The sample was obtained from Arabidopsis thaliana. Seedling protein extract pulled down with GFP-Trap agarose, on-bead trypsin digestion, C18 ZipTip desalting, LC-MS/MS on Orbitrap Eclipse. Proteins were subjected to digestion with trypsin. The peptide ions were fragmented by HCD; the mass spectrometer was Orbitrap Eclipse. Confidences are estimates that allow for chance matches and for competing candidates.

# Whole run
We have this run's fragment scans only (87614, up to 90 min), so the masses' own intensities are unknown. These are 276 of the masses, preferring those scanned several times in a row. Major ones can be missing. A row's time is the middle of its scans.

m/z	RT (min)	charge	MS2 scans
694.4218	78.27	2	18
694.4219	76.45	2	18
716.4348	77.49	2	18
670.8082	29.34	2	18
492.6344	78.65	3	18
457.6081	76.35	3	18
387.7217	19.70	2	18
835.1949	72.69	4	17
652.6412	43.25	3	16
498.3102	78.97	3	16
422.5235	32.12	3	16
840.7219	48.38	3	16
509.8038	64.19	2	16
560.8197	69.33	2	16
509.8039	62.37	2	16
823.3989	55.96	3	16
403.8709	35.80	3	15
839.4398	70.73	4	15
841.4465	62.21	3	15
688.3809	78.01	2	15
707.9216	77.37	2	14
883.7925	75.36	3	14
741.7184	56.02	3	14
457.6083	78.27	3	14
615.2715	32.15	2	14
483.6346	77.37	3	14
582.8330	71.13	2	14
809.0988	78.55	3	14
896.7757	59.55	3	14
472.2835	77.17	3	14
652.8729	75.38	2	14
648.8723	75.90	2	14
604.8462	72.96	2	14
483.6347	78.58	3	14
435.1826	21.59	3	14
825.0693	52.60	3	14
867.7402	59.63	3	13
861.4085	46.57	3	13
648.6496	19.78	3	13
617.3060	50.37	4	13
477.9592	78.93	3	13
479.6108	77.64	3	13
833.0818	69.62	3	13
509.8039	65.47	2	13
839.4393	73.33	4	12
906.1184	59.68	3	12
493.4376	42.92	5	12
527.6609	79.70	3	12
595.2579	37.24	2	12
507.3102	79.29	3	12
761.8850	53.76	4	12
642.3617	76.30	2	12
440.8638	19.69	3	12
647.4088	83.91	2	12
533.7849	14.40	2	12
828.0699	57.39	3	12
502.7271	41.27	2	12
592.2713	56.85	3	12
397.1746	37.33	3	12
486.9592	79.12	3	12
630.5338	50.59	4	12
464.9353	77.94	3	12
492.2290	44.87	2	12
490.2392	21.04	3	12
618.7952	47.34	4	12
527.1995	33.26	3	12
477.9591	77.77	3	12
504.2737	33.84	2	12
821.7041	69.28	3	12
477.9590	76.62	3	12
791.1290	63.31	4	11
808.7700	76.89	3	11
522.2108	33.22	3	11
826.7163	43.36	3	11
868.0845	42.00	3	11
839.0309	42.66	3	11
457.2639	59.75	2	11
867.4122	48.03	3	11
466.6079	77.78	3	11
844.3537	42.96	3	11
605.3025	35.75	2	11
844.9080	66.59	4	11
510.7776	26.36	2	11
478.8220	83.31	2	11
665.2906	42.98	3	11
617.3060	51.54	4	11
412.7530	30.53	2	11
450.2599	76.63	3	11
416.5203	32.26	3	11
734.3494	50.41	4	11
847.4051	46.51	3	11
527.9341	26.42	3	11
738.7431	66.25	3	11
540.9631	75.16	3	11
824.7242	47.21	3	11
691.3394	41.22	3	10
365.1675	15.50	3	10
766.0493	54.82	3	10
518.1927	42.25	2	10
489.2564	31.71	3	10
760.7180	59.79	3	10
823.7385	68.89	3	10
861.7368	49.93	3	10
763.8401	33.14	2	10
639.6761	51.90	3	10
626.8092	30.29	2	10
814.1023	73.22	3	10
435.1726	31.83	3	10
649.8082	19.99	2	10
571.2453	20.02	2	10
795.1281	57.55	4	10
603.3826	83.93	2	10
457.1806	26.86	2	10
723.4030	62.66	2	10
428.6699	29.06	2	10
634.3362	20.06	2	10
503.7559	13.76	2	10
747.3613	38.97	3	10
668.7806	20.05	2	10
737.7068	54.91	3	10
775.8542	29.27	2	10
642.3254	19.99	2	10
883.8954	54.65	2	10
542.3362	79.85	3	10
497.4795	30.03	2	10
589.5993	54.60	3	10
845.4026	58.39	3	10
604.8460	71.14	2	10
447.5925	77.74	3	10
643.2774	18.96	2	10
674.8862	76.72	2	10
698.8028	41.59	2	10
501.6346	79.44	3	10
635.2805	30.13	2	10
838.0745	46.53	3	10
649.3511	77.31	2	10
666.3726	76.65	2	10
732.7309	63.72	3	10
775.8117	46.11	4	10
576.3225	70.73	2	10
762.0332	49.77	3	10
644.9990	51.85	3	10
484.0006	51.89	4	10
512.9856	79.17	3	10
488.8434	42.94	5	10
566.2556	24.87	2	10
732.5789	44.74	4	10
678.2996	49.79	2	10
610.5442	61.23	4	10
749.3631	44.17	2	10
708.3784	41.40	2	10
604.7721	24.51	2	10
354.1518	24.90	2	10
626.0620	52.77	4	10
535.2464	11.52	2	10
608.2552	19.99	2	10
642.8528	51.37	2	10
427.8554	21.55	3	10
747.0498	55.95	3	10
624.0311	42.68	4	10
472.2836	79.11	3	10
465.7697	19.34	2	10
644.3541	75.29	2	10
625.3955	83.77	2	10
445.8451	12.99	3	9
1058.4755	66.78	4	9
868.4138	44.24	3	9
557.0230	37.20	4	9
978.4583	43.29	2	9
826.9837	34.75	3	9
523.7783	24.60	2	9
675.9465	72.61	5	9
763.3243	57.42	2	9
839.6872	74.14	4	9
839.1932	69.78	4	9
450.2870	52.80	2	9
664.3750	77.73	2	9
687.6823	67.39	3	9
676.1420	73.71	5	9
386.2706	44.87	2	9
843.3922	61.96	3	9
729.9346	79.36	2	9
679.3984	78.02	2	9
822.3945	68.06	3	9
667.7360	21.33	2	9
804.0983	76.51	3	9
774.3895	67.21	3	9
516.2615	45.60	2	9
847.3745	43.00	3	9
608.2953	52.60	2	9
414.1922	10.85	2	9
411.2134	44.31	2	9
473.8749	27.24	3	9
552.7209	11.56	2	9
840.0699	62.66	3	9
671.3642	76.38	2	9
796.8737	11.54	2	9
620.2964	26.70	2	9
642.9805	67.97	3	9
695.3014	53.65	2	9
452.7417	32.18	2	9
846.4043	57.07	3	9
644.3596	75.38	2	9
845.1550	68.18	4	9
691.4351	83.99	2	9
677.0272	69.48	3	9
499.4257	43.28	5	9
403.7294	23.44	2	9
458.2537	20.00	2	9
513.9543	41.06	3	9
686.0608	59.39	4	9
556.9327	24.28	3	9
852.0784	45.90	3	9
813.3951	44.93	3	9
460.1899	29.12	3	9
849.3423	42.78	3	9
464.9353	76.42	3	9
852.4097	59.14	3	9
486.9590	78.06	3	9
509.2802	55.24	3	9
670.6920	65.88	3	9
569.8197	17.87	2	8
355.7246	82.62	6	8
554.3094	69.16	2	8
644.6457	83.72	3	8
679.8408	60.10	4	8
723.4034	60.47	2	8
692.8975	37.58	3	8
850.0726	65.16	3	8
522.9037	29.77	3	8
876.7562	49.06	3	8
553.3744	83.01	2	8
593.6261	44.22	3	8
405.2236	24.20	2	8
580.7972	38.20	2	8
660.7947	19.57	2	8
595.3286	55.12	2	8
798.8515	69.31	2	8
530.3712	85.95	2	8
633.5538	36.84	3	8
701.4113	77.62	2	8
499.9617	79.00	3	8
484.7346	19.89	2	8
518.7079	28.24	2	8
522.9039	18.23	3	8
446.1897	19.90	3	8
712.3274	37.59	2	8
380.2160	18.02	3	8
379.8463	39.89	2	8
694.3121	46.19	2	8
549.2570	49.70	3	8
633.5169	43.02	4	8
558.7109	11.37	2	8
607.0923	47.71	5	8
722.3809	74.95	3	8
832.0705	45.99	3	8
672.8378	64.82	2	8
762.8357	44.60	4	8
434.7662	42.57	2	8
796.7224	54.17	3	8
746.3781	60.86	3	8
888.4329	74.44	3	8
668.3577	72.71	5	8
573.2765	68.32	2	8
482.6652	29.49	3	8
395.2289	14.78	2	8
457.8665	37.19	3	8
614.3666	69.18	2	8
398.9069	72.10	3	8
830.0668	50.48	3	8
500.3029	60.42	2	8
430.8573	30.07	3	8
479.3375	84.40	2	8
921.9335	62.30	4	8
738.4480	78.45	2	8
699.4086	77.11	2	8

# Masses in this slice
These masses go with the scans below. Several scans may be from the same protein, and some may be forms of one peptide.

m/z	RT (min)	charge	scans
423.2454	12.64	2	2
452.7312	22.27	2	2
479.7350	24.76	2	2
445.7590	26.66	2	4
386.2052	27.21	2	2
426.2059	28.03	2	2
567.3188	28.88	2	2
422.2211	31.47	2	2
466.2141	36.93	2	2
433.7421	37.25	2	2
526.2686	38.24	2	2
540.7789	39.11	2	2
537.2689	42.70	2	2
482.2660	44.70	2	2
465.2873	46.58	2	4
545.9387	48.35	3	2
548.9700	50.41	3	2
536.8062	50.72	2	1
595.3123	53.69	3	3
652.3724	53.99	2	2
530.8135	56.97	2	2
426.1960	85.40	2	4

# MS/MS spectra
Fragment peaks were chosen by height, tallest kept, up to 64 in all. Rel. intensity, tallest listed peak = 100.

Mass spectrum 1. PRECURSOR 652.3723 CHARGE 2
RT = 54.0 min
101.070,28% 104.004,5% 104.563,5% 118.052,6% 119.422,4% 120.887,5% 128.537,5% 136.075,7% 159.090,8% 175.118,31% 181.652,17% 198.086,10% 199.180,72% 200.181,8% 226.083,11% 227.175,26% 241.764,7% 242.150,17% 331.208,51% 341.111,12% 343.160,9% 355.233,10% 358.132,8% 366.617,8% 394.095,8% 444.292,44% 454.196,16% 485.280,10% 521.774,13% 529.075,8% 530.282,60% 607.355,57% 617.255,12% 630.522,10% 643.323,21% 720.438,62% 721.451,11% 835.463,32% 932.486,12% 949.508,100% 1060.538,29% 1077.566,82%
Ion assignments:
175.118	y1
331.208	y3
444.292	y4
607.355	y5
720.438	y6
835.463	y7
949.508	y8
1077.566	y9
227.175	b2
355.233	b3
932.486	y8-NH3
1060.538	y9-NH3
530.282	y9-H2O++
199.180	a2
242.150	int LQ
343.160	int NDL
358.132	int QND
101.070	imm(Q)
136.075	imm(Y)
200.181	a2 isotope
Top hit: LLQNDLYLGVR
ID confidence: 99%
Close rivals: none found

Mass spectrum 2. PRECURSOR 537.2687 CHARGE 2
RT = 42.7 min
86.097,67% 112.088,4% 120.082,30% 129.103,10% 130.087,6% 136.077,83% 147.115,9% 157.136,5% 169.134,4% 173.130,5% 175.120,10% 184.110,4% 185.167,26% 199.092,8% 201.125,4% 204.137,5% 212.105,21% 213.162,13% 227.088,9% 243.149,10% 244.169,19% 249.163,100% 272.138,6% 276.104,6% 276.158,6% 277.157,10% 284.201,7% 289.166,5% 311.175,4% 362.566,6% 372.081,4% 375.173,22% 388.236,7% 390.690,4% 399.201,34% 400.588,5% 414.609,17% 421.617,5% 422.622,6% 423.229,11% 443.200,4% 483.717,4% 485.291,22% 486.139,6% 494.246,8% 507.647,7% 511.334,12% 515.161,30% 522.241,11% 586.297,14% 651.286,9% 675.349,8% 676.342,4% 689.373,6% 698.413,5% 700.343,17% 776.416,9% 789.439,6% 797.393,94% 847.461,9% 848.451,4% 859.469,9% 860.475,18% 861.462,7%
Ion assignments:
147.115	y1
276.158	y2
423.229	y3
586.297	y4
700.343	y5
797.393	y6
399.201	y6++
277.157	b2
129.103	y1-H2O
130.087	y1-NH3
390.690	y6-NH3++
249.163	a2
184.110	int PN-CO
212.105	int PN
375.173	int PNY
522.241	int PNYF
651.286	int PNYFE
86.097	imm(L/I)
120.082	imm(F)
136.077	imm(Y)
Top hit: YIPNYFEK
ID confidence: 99%
Close rivals: none found

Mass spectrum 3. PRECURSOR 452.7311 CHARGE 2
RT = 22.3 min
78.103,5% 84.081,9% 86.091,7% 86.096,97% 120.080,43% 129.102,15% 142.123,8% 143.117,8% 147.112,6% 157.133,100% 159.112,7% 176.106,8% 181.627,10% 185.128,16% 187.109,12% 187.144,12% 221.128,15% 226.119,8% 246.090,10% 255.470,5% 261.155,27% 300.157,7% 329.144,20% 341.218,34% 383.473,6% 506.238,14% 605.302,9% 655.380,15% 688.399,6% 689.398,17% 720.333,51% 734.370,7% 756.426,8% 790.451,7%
Ion assignments:
147.112	y1
261.155	y2
506.238	y4
605.302	y5
720.333	y6
185.128	b2
300.157	b3
129.102	y1-H2O
157.133	a2
246.090	int NM
329.144	int DVN
84.081	imm(K-NH3)
86.096	imm(L/I)
Top hit: AIDVNMNK
ID confidence: 99%
Close rivals: none found

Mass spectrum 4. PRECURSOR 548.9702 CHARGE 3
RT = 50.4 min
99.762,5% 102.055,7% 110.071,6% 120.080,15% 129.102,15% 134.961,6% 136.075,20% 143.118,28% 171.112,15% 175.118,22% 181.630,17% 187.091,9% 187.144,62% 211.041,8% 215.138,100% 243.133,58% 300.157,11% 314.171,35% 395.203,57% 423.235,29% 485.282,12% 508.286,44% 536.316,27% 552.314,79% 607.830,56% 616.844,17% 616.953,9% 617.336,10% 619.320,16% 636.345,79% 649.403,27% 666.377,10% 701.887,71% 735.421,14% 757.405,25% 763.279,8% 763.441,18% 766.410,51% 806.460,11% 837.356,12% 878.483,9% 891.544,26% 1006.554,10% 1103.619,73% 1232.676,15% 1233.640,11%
Ion assignments:
175.118	y1
423.235	y3
536.316	y4
649.403	y5
763.441	y6
891.544	y7
1006.554	y8
1103.619	y9
552.314	y9++
1232.676	y10
616.844	y10++
666.377	y11++
701.887	y12++
766.410	y13++
243.133	b2
314.171	b3
607.830	y10-H2O++
757.405	y13-H2O++
215.138	a2
143.118	int AV-CO
171.112	int AV
300.157	int EAV
102.055	imm(E)
120.080	imm(F)
Top hit: IEAVEPDKNLITFR
ID confidence: 99%
Close rivals: none found
Probable co-eluting peptide: TLATDGYDAVQIGYR, 3+, precursor 548.27. Ions: y3 395.203, y4 508.286, y5 636.345, b8 837.356

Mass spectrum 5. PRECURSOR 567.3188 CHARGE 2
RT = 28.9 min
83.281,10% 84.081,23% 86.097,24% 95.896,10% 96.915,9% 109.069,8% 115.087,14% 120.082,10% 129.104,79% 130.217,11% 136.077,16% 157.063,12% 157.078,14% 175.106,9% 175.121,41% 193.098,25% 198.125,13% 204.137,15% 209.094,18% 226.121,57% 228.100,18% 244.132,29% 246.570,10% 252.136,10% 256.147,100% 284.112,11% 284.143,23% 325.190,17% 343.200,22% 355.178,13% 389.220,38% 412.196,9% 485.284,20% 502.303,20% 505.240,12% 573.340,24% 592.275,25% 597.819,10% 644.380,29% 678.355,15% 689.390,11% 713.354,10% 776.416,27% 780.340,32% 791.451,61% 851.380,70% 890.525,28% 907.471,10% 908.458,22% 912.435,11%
Ion assignments:
204.137	y2
389.220	y4
502.303	y5
573.340	y6
644.380	y7
791.451	y8
890.525	y9
244.132	b2
343.200	b3
129.104	y1-H2O
226.121	b2-H2O
325.190	b3-H2O
84.081	imm(K-NH3)
86.097	imm(L/I)
120.082	imm(F)
Top hit: DKVFAAIGQGK
ID confidence: 99%
Close rivals: none found

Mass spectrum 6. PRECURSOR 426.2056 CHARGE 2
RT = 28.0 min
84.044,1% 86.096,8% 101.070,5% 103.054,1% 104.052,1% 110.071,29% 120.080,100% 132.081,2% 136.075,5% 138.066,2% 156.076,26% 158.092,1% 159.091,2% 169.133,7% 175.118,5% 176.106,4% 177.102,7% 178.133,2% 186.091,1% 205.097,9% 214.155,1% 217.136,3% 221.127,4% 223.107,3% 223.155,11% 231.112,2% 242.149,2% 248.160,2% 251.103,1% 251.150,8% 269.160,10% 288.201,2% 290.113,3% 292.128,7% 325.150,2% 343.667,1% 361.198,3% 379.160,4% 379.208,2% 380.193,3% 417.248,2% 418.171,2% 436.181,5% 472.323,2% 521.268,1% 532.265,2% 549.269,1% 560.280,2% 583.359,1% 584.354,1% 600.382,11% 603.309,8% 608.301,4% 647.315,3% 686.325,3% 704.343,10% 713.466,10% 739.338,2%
Ion assignments:
156.076	y1
269.160	y2
560.280	y4
647.315	y5
205.097	b2
292.128	b3
138.066	y1-H2O
251.150	y2-H2O
379.208	y3-H2O
380.193	y3-NH3
686.325	y6-H2O
343.667	y6-H2O++
177.102	a2
214.155	int QI-CO
223.107	int SY-CO
242.149	int QI
251.103	int SY
379.160	int SYQ
436.181	int GSYQ
84.044	imm(Q-NH3)
86.096	imm(L/I)
101.070	imm(Q)
110.071	imm(H)
120.080	imm(F)
136.075	imm(Y)
Top hit: FGSYQIH
ID confidence: 95%
Close rivals: none found

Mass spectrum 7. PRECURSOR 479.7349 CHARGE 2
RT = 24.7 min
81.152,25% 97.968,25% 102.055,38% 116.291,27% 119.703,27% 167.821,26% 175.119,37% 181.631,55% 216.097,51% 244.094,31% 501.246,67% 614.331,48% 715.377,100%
Ion assignments:
175.119	y1
501.246	y3
614.331	y4
715.377	y5
244.094	b2
216.097	a2
102.055	imm(E)
Top hit: NETLYYR
ID confidence: 99%
Close rivals: none found

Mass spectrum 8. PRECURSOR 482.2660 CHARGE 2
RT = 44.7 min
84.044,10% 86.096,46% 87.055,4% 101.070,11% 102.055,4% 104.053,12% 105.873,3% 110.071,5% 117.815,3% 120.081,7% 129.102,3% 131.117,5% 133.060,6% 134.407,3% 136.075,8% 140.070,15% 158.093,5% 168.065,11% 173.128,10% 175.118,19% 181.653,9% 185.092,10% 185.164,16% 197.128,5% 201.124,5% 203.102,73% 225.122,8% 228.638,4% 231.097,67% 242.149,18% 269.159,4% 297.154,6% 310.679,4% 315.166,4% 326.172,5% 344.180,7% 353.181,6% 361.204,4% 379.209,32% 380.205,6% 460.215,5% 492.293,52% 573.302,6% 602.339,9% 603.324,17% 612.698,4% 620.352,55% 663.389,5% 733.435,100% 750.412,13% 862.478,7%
Ion assignments:
175.118	y1
379.209	y3
492.293	y4
620.352	y5
310.679	y5++
733.435	y6
862.478	y7
231.097	b2
344.180	b3
158.093	y1-NH3
603.324	y5-NH3
326.172	b3-H2O
203.102	a2
242.149	int LQ
84.044	imm(E-H2O)
86.096	imm(L/I)
101.070	imm(Q)
102.055	imm(E)
120.081	imm(F)
Top hit: TELQLGFR
ID confidence: 99%
Close rivals: none found

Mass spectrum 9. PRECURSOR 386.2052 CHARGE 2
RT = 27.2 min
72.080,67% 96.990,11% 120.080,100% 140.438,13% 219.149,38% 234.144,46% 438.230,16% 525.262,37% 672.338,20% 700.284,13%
Ion assignments:
234.144	y2
438.230	y4
525.262	y5
672.338	y6
219.149	a2
72.080	imm(V)
120.080	imm(F)
Top hit: VFSGFSK
ID confidence: 99%
Close rivals: none found

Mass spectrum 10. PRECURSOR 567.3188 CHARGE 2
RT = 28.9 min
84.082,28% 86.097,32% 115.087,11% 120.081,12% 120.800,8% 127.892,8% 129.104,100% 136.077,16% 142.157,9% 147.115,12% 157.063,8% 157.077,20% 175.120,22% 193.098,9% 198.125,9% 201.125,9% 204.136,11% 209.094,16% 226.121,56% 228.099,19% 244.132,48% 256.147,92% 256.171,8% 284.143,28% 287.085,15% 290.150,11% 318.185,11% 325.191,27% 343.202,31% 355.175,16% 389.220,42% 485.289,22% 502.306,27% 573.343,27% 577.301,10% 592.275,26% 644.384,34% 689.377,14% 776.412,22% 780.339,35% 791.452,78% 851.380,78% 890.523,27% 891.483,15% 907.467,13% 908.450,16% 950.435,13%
Same precursor as scan 5 and at about the same time. Recurring here: scan 5's b3, y2, y4, y5, y6, y7, y8 and y9.
Ion assignments:
147.115	y1
204.136	y2
389.220	y4
502.306	y5
573.343	y6
644.384	y7
791.452	y8
890.523	y9
244.132	b2
343.202	b3
129.104	y1-H2O
226.121	b2-H2O
325.191	b3-H2O
256.171	int AAI
318.185	int VFA
84.082	imm(K-NH3)
86.097	imm(L/I)
120.081	imm(F)
Top hit: DKVFAAIGQGK
ID confidence: 99%
Close rivals: none found

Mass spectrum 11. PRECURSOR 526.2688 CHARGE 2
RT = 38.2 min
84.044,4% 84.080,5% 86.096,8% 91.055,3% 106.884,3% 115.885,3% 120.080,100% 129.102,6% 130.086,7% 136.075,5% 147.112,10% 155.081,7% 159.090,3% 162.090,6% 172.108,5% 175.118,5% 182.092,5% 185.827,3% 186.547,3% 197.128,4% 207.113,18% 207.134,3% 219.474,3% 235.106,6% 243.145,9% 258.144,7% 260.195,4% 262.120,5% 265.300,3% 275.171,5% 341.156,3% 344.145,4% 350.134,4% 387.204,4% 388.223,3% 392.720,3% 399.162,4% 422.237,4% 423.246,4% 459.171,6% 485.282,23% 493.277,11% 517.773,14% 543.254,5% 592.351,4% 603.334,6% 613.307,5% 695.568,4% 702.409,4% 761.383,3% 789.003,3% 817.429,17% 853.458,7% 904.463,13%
Ion assignments:
147.112	y1
260.195	y2
603.334	y5
702.409	y6
817.429	y7
904.463	y8
235.106	b2
350.134	b3
129.102	y1-H2O
130.086	y1-NH3
207.113	a2
344.145	int VDE
459.171	int DVDE
84.044	imm(E-H2O)
84.080	imm(K-NH3)
86.096	imm(L/I)
120.080	imm(F)
Top hit: FSDVDEVIK
ID confidence: 99%
Close rivals: none found

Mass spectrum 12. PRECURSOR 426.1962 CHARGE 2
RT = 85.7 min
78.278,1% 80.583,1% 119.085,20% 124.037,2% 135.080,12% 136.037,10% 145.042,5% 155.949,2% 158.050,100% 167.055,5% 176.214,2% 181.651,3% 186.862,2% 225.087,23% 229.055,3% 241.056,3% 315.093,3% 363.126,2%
Ion assignments: -
Top hit: no reliable match

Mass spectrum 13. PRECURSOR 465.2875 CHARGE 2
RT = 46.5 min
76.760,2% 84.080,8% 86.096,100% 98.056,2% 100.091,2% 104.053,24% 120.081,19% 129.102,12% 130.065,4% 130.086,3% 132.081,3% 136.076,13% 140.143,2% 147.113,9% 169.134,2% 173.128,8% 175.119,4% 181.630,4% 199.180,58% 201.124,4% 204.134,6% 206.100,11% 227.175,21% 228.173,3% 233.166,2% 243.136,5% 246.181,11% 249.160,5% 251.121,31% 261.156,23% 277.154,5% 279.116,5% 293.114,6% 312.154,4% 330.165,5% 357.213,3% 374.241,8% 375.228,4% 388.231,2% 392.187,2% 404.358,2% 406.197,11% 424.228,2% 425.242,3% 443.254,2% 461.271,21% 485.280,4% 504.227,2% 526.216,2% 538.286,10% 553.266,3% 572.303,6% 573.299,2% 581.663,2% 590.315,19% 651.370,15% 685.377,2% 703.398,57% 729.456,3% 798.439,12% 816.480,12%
Ion assignments:
147.113	y1
204.134	y2
261.156	y3
374.241	y4
461.271	y5
590.315	y6
703.398	y7
816.480	y8
227.175	b2
129.102	y1-H2O
130.086	y1-NH3
357.213	y4-NH3
572.303	y6-H2O
199.180	a2
173.128	int SL-CO
201.124	int SL
243.136	int LE
312.154	int LES-H2O
330.165	int LES
443.254	int LLES
84.080	imm(K-NH3)
86.096	imm(L/I)
Top hit: LLLESLGGK
ID confidence: 99%
Close rivals: none found

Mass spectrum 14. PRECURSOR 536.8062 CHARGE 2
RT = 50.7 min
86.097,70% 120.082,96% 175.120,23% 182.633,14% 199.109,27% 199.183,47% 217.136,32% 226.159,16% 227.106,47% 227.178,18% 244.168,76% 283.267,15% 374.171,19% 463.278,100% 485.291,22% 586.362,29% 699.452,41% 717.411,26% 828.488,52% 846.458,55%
Ion assignments:
244.168	y2
586.362	y5
699.452	y6
828.488	y7
463.278	y8++
374.171	b3
226.159	y2-H2O
217.136	a2
199.109	int PE-CO
227.106	int PE
86.097	imm(L/I)
120.082	imm(F)
Top hit: FPELTLQPK
ID confidence: 90%
Close rivals: none found

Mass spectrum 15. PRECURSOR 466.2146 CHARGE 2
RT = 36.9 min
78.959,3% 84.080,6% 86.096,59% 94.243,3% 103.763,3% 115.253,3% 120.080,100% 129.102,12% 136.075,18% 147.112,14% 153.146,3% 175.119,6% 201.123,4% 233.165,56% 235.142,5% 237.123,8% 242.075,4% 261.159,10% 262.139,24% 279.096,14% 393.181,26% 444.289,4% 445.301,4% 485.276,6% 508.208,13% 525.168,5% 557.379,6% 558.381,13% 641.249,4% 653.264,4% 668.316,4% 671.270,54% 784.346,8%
Ion assignments:
147.112	y1
262.139	y2
393.181	y3
508.208	y4
671.270	y5
784.346	y6
261.159	b2
129.102	y1-H2O
653.264	y5-H2O
233.165	a2
279.096	int YD
525.168	int YDMD
84.080	imm(K-NH3)
86.096	imm(L/I)
120.080	imm(F)
136.075	imm(Y)
Top hit: FIYDMDK
ID confidence: 99%
Close rivals: none found

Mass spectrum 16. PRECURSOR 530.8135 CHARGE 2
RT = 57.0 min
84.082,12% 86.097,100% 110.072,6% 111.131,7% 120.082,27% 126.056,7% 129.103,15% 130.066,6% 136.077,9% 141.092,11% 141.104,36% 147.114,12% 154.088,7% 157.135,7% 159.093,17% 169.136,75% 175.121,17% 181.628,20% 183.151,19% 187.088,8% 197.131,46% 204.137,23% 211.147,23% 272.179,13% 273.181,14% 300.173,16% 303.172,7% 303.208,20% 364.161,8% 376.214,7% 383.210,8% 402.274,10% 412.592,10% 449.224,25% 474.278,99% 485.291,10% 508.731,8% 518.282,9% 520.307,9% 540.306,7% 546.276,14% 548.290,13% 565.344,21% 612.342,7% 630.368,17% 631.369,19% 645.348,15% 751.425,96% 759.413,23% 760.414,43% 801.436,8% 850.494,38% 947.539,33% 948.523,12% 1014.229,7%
Ion assignments:
147.114	y1
204.137	y2
303.208	y3
402.274	y4
565.344	y5
751.425	y6
376.214	y6++
850.494	y7
947.539	y8
474.278	y8++
211.147	b2
129.103	y1-H2O
183.151	a2
169.136	int PV-CO
197.131	int PV
449.224	int VWY
546.276	int PVWY
645.348	int PVWYV
84.082	imm(K-NH3)
86.097	imm(L/I)
136.077	imm(Y)
159.093	imm(W)
Top hit: IPVWYVVGK
ID confidence: 99%
Close rivals: none found

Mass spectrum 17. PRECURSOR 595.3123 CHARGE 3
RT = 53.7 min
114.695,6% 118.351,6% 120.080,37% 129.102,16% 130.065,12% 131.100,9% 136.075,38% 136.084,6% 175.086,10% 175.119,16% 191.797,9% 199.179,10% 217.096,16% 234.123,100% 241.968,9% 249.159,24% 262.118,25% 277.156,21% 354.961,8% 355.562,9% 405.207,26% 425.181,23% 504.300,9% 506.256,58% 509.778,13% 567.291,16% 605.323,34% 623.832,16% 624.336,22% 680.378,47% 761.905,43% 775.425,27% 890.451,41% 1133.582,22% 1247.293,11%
Ion assignments:
175.119	y1
405.207	y3
506.256	y4
605.323	y5
775.425	y7
890.451	y8
509.778	y9++
1133.582	y10
567.291	y10++
623.832	y11++
680.378	y12++
761.905	y13++
262.118	b2
425.181	b3
234.123	a2
249.159	int YL-CO
277.156	int YL
120.080	imm(F)
136.075	imm(Y)
624.336	y11++ isotope
Top hit: NFYLIDKDGLVTTER
ID confidence: 99%
Close rivals: none found

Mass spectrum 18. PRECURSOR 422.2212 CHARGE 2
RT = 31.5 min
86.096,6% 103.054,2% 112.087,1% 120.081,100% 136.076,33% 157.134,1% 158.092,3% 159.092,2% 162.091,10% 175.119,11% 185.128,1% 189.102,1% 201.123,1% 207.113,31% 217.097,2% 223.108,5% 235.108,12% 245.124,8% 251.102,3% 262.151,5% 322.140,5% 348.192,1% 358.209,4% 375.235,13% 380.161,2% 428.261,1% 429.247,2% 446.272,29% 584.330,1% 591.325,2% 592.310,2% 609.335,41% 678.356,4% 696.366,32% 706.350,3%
Ion assignments:
175.119	y1
262.151	y2
375.235	y3
446.272	y4
609.335	y5
696.366	y6
235.108	b2
158.092	y1-NH3
245.124	y2-NH3
358.209	y3-NH3
428.261	y4-H2O
429.247	y4-NH3
591.325	y5-H2O
592.310	y5-NH3
678.356	y6-H2O
217.097	b2-H2O
380.161	b3-H2O
207.113	a2
157.134	int AL-CO
185.128	int AL
201.123	int LS
223.108	int SY-CO
251.102	int SY
322.140	int SYA
348.192	int YAL
86.096	imm(L/I)
112.087	imm(R-NH3)
120.081	imm(F)
136.076	imm(Y)
Top hit: FSYALSR
ID confidence: 99%
Close rivals: none found

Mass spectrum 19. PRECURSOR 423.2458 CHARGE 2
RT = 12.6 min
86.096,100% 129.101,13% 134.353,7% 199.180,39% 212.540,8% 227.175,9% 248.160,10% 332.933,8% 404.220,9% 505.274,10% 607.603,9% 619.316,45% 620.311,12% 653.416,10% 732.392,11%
Ion assignments:
404.220	y3
505.274	y4
619.316	y5
732.392	y6
227.175	b2
199.180	a2
86.096	imm(L/I)
Top hit: LLNTTQR
ID confidence: 95%
Close rivals: none found

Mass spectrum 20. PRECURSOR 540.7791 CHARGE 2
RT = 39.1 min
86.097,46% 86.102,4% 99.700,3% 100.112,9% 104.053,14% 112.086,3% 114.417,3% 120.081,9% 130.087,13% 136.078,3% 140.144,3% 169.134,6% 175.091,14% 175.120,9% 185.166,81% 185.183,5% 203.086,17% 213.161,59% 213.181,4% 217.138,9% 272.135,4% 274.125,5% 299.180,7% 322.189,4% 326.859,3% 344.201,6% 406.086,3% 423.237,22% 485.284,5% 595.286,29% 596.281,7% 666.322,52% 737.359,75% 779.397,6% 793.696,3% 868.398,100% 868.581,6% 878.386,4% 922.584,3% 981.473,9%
Ion assignments:
175.120	y1
322.189	y2
423.237	y3
595.286	y5
666.322	y6
737.359	y7
868.398	y8
213.161	b2
344.201	b3
185.166	a2
175.091	int MA-CO
203.086	int MA
274.125	int MAA
86.097	imm(L/I)
104.053	imm(M)
112.086	imm(R-NH3)
120.081	imm(F)
Top hit: VLMAAGDTFR
ID confidence: 99%
Close rivals: none found

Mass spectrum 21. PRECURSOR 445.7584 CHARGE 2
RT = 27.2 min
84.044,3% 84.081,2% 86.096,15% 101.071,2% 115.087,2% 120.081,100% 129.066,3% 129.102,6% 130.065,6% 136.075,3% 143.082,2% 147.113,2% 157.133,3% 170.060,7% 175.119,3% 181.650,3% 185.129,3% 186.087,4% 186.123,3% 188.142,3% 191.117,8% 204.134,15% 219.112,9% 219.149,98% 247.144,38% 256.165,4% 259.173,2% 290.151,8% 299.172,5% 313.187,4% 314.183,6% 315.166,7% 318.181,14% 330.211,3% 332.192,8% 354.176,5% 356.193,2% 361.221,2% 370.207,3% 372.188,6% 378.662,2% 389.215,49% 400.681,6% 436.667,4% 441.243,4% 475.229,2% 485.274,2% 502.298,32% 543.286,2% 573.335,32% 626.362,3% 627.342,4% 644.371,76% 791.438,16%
Relative to scan 5, the neutral mass is about 243.12 Da lighter. Recurring here: scan 5's y2, y6, y7 and y8.
Ion assignments:
147.113	y1
204.134	y2
332.192	y3
573.335	y6
644.371	y7
791.438	y8
247.144	b2
318.181	b3
389.215	b4
502.298	b5
129.102	y1-H2O
186.123	y2-H2O
314.183	y3-H2O
315.166	y3-NH3
372.188	y4-NH3
485.274	y5-NH3
627.342	y7-NH3
219.149	a2
361.221	a4
115.087	int AA-CO
143.082	int AA
157.133	int AI-CO
185.129	int AI
186.087	int GQ
191.117	int FA-CO
219.112	int FA
256.165	int AAI
290.151	int FAA
299.172	int IGQ
313.187	int AAIG
356.193	int IGQG
370.207	int AIGQ
84.044	imm(Q-NH3)
84.081	imm(K-NH3)
86.096	imm(L/I)
101.071	imm(Q)
120.081	imm(F)
Top hit: VFAAIGQGK
ID confidence: 99%
Close rivals: none found

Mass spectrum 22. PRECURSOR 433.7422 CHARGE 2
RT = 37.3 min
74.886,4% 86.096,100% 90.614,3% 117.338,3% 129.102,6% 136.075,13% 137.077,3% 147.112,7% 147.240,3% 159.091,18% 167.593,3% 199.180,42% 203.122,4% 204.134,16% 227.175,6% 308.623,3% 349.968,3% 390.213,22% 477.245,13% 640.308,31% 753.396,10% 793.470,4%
Ion assignments:
147.112	y1
204.134	y2
390.213	y3
477.245	y4
640.308	y5
753.396	y6
227.175	b2
129.102	y1-H2O
199.180	a2
86.096	imm(L/I)
136.075	imm(Y)
159.091	imm(W)
137.077	imm(Y) isotope
Top hit: IIYSWGK
ID confidence: 99%
Close rivals: none found

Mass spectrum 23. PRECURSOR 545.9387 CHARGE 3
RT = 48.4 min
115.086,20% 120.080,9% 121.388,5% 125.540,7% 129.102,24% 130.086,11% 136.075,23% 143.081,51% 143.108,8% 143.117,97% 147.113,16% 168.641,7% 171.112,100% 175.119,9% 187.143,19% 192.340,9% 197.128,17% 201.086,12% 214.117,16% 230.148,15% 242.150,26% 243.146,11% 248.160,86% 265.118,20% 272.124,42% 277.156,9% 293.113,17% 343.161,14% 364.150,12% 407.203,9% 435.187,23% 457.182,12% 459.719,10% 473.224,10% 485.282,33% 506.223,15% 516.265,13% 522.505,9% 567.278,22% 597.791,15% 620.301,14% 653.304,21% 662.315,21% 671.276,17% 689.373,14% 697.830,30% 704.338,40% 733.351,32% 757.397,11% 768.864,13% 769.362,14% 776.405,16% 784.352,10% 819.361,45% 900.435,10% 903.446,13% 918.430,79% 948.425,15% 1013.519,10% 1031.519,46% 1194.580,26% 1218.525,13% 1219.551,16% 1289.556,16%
Ion assignments:
147.113	y1
248.160	y2
567.278	y5
704.338	y6
819.361	y7
918.430	y8
459.719	y8++
1031.519	y9
516.265	y9++
1194.580	y10
597.791	y10++
662.315	y11++
697.830	y12++
733.351	y13++
768.864	y14++
171.112	b2
242.150	b3
129.102	y1-H2O
130.086	y1-NH3
230.148	y2-H2O
653.304	y11-H2O++
143.117	a2
115.086	int AA-CO
143.081	int AA
201.086	int AE
214.117	int AAA
265.118	int EY-CO
272.124	int AAE
277.156	int YI
293.113	int EY
343.161	int AAAE
364.150	int AEY
435.187	int AAEY
457.182	int DHGF
120.080	imm(F)
136.075	imm(Y)
769.362	y14++ isotope
Top hit: VAAAEYIVDHGFDTK
ID confidence: 99%
Close rivals: none found

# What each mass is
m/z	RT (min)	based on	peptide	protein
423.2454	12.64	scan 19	LLNTTQR	RAF1.1
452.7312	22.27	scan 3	AIDVNMNK	At2g45300
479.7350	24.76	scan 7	NETLYYR	NAD-ME2
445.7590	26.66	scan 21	VFAAIGQGK	DJ1E
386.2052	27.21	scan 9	VFSGFSK	CPFTSY
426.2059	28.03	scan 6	FGSYQIH	Selenoprotein O (A0A178U9F5)
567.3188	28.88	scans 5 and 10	DKVFAAIGQGK	DJ1E
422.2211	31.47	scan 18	FSYALSR	MNB8.2
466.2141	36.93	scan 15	FIYDMDK	accD
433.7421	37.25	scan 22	IIYSWGK	SPP3B
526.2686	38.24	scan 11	FSDVDEVIK	ALDH2B4
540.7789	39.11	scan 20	VLMAAGDTFR	CPFTSY
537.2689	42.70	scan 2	YIPNYFEK	At5g24840
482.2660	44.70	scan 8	TELQLGFR	CPFTSY
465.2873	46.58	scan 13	LLLESLGGK	DJ1E
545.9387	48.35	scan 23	VAAAEYIVDHGFDTK	RAF1.1
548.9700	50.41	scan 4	IEAVEPDKNLITFR	MLP28
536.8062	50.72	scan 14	FPELTLQPK	SPP3B
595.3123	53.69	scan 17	NFYLIDKDGLVTTER	NAD-ME2
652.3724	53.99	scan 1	LLQNDLYLGVR	NAD-ME2
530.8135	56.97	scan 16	IPVWYVVGK	Valyl-tRNA synthetase (A0A7G2F850)
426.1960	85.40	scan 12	no label	-

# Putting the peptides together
- Scans 1, 7 and 17: 3 peptides of NAD-dependent malic enzyme 2, mitochondrial (NAD-ME2, Q8L7K9). These scans cover residues 116-122, 236-246 and 367-381 of its 607 residues.
- Scans 5, 10, 13 and 21: 3 peptides of DJ-1 protein homolog E (DJ1E, Q9ZV19). These scans cover residues 193-201 and 319-329 of its 398 residues.
- Scans 8, 9 and 20: 3 peptides of Cell division protein FtsY homolog, chloroplastic (CPFTSY, O80842). These scans cover residues 67-73, 155-162 and 195-204 of its 366 residues.
- Scans 14 and 22: 2 peptides of Probable sucrose-phosphatase 3b (SPP3B, Q93XN8). These scans cover residues 115-123 and 160-166 of its 423 residues.
- Scans 19 and 23: 2 peptides of Rubisco accumulation factor 1.1, chloroplastic (RAF1.1, Q9LKR8). These scans cover residues 158-179 of its 434 residues.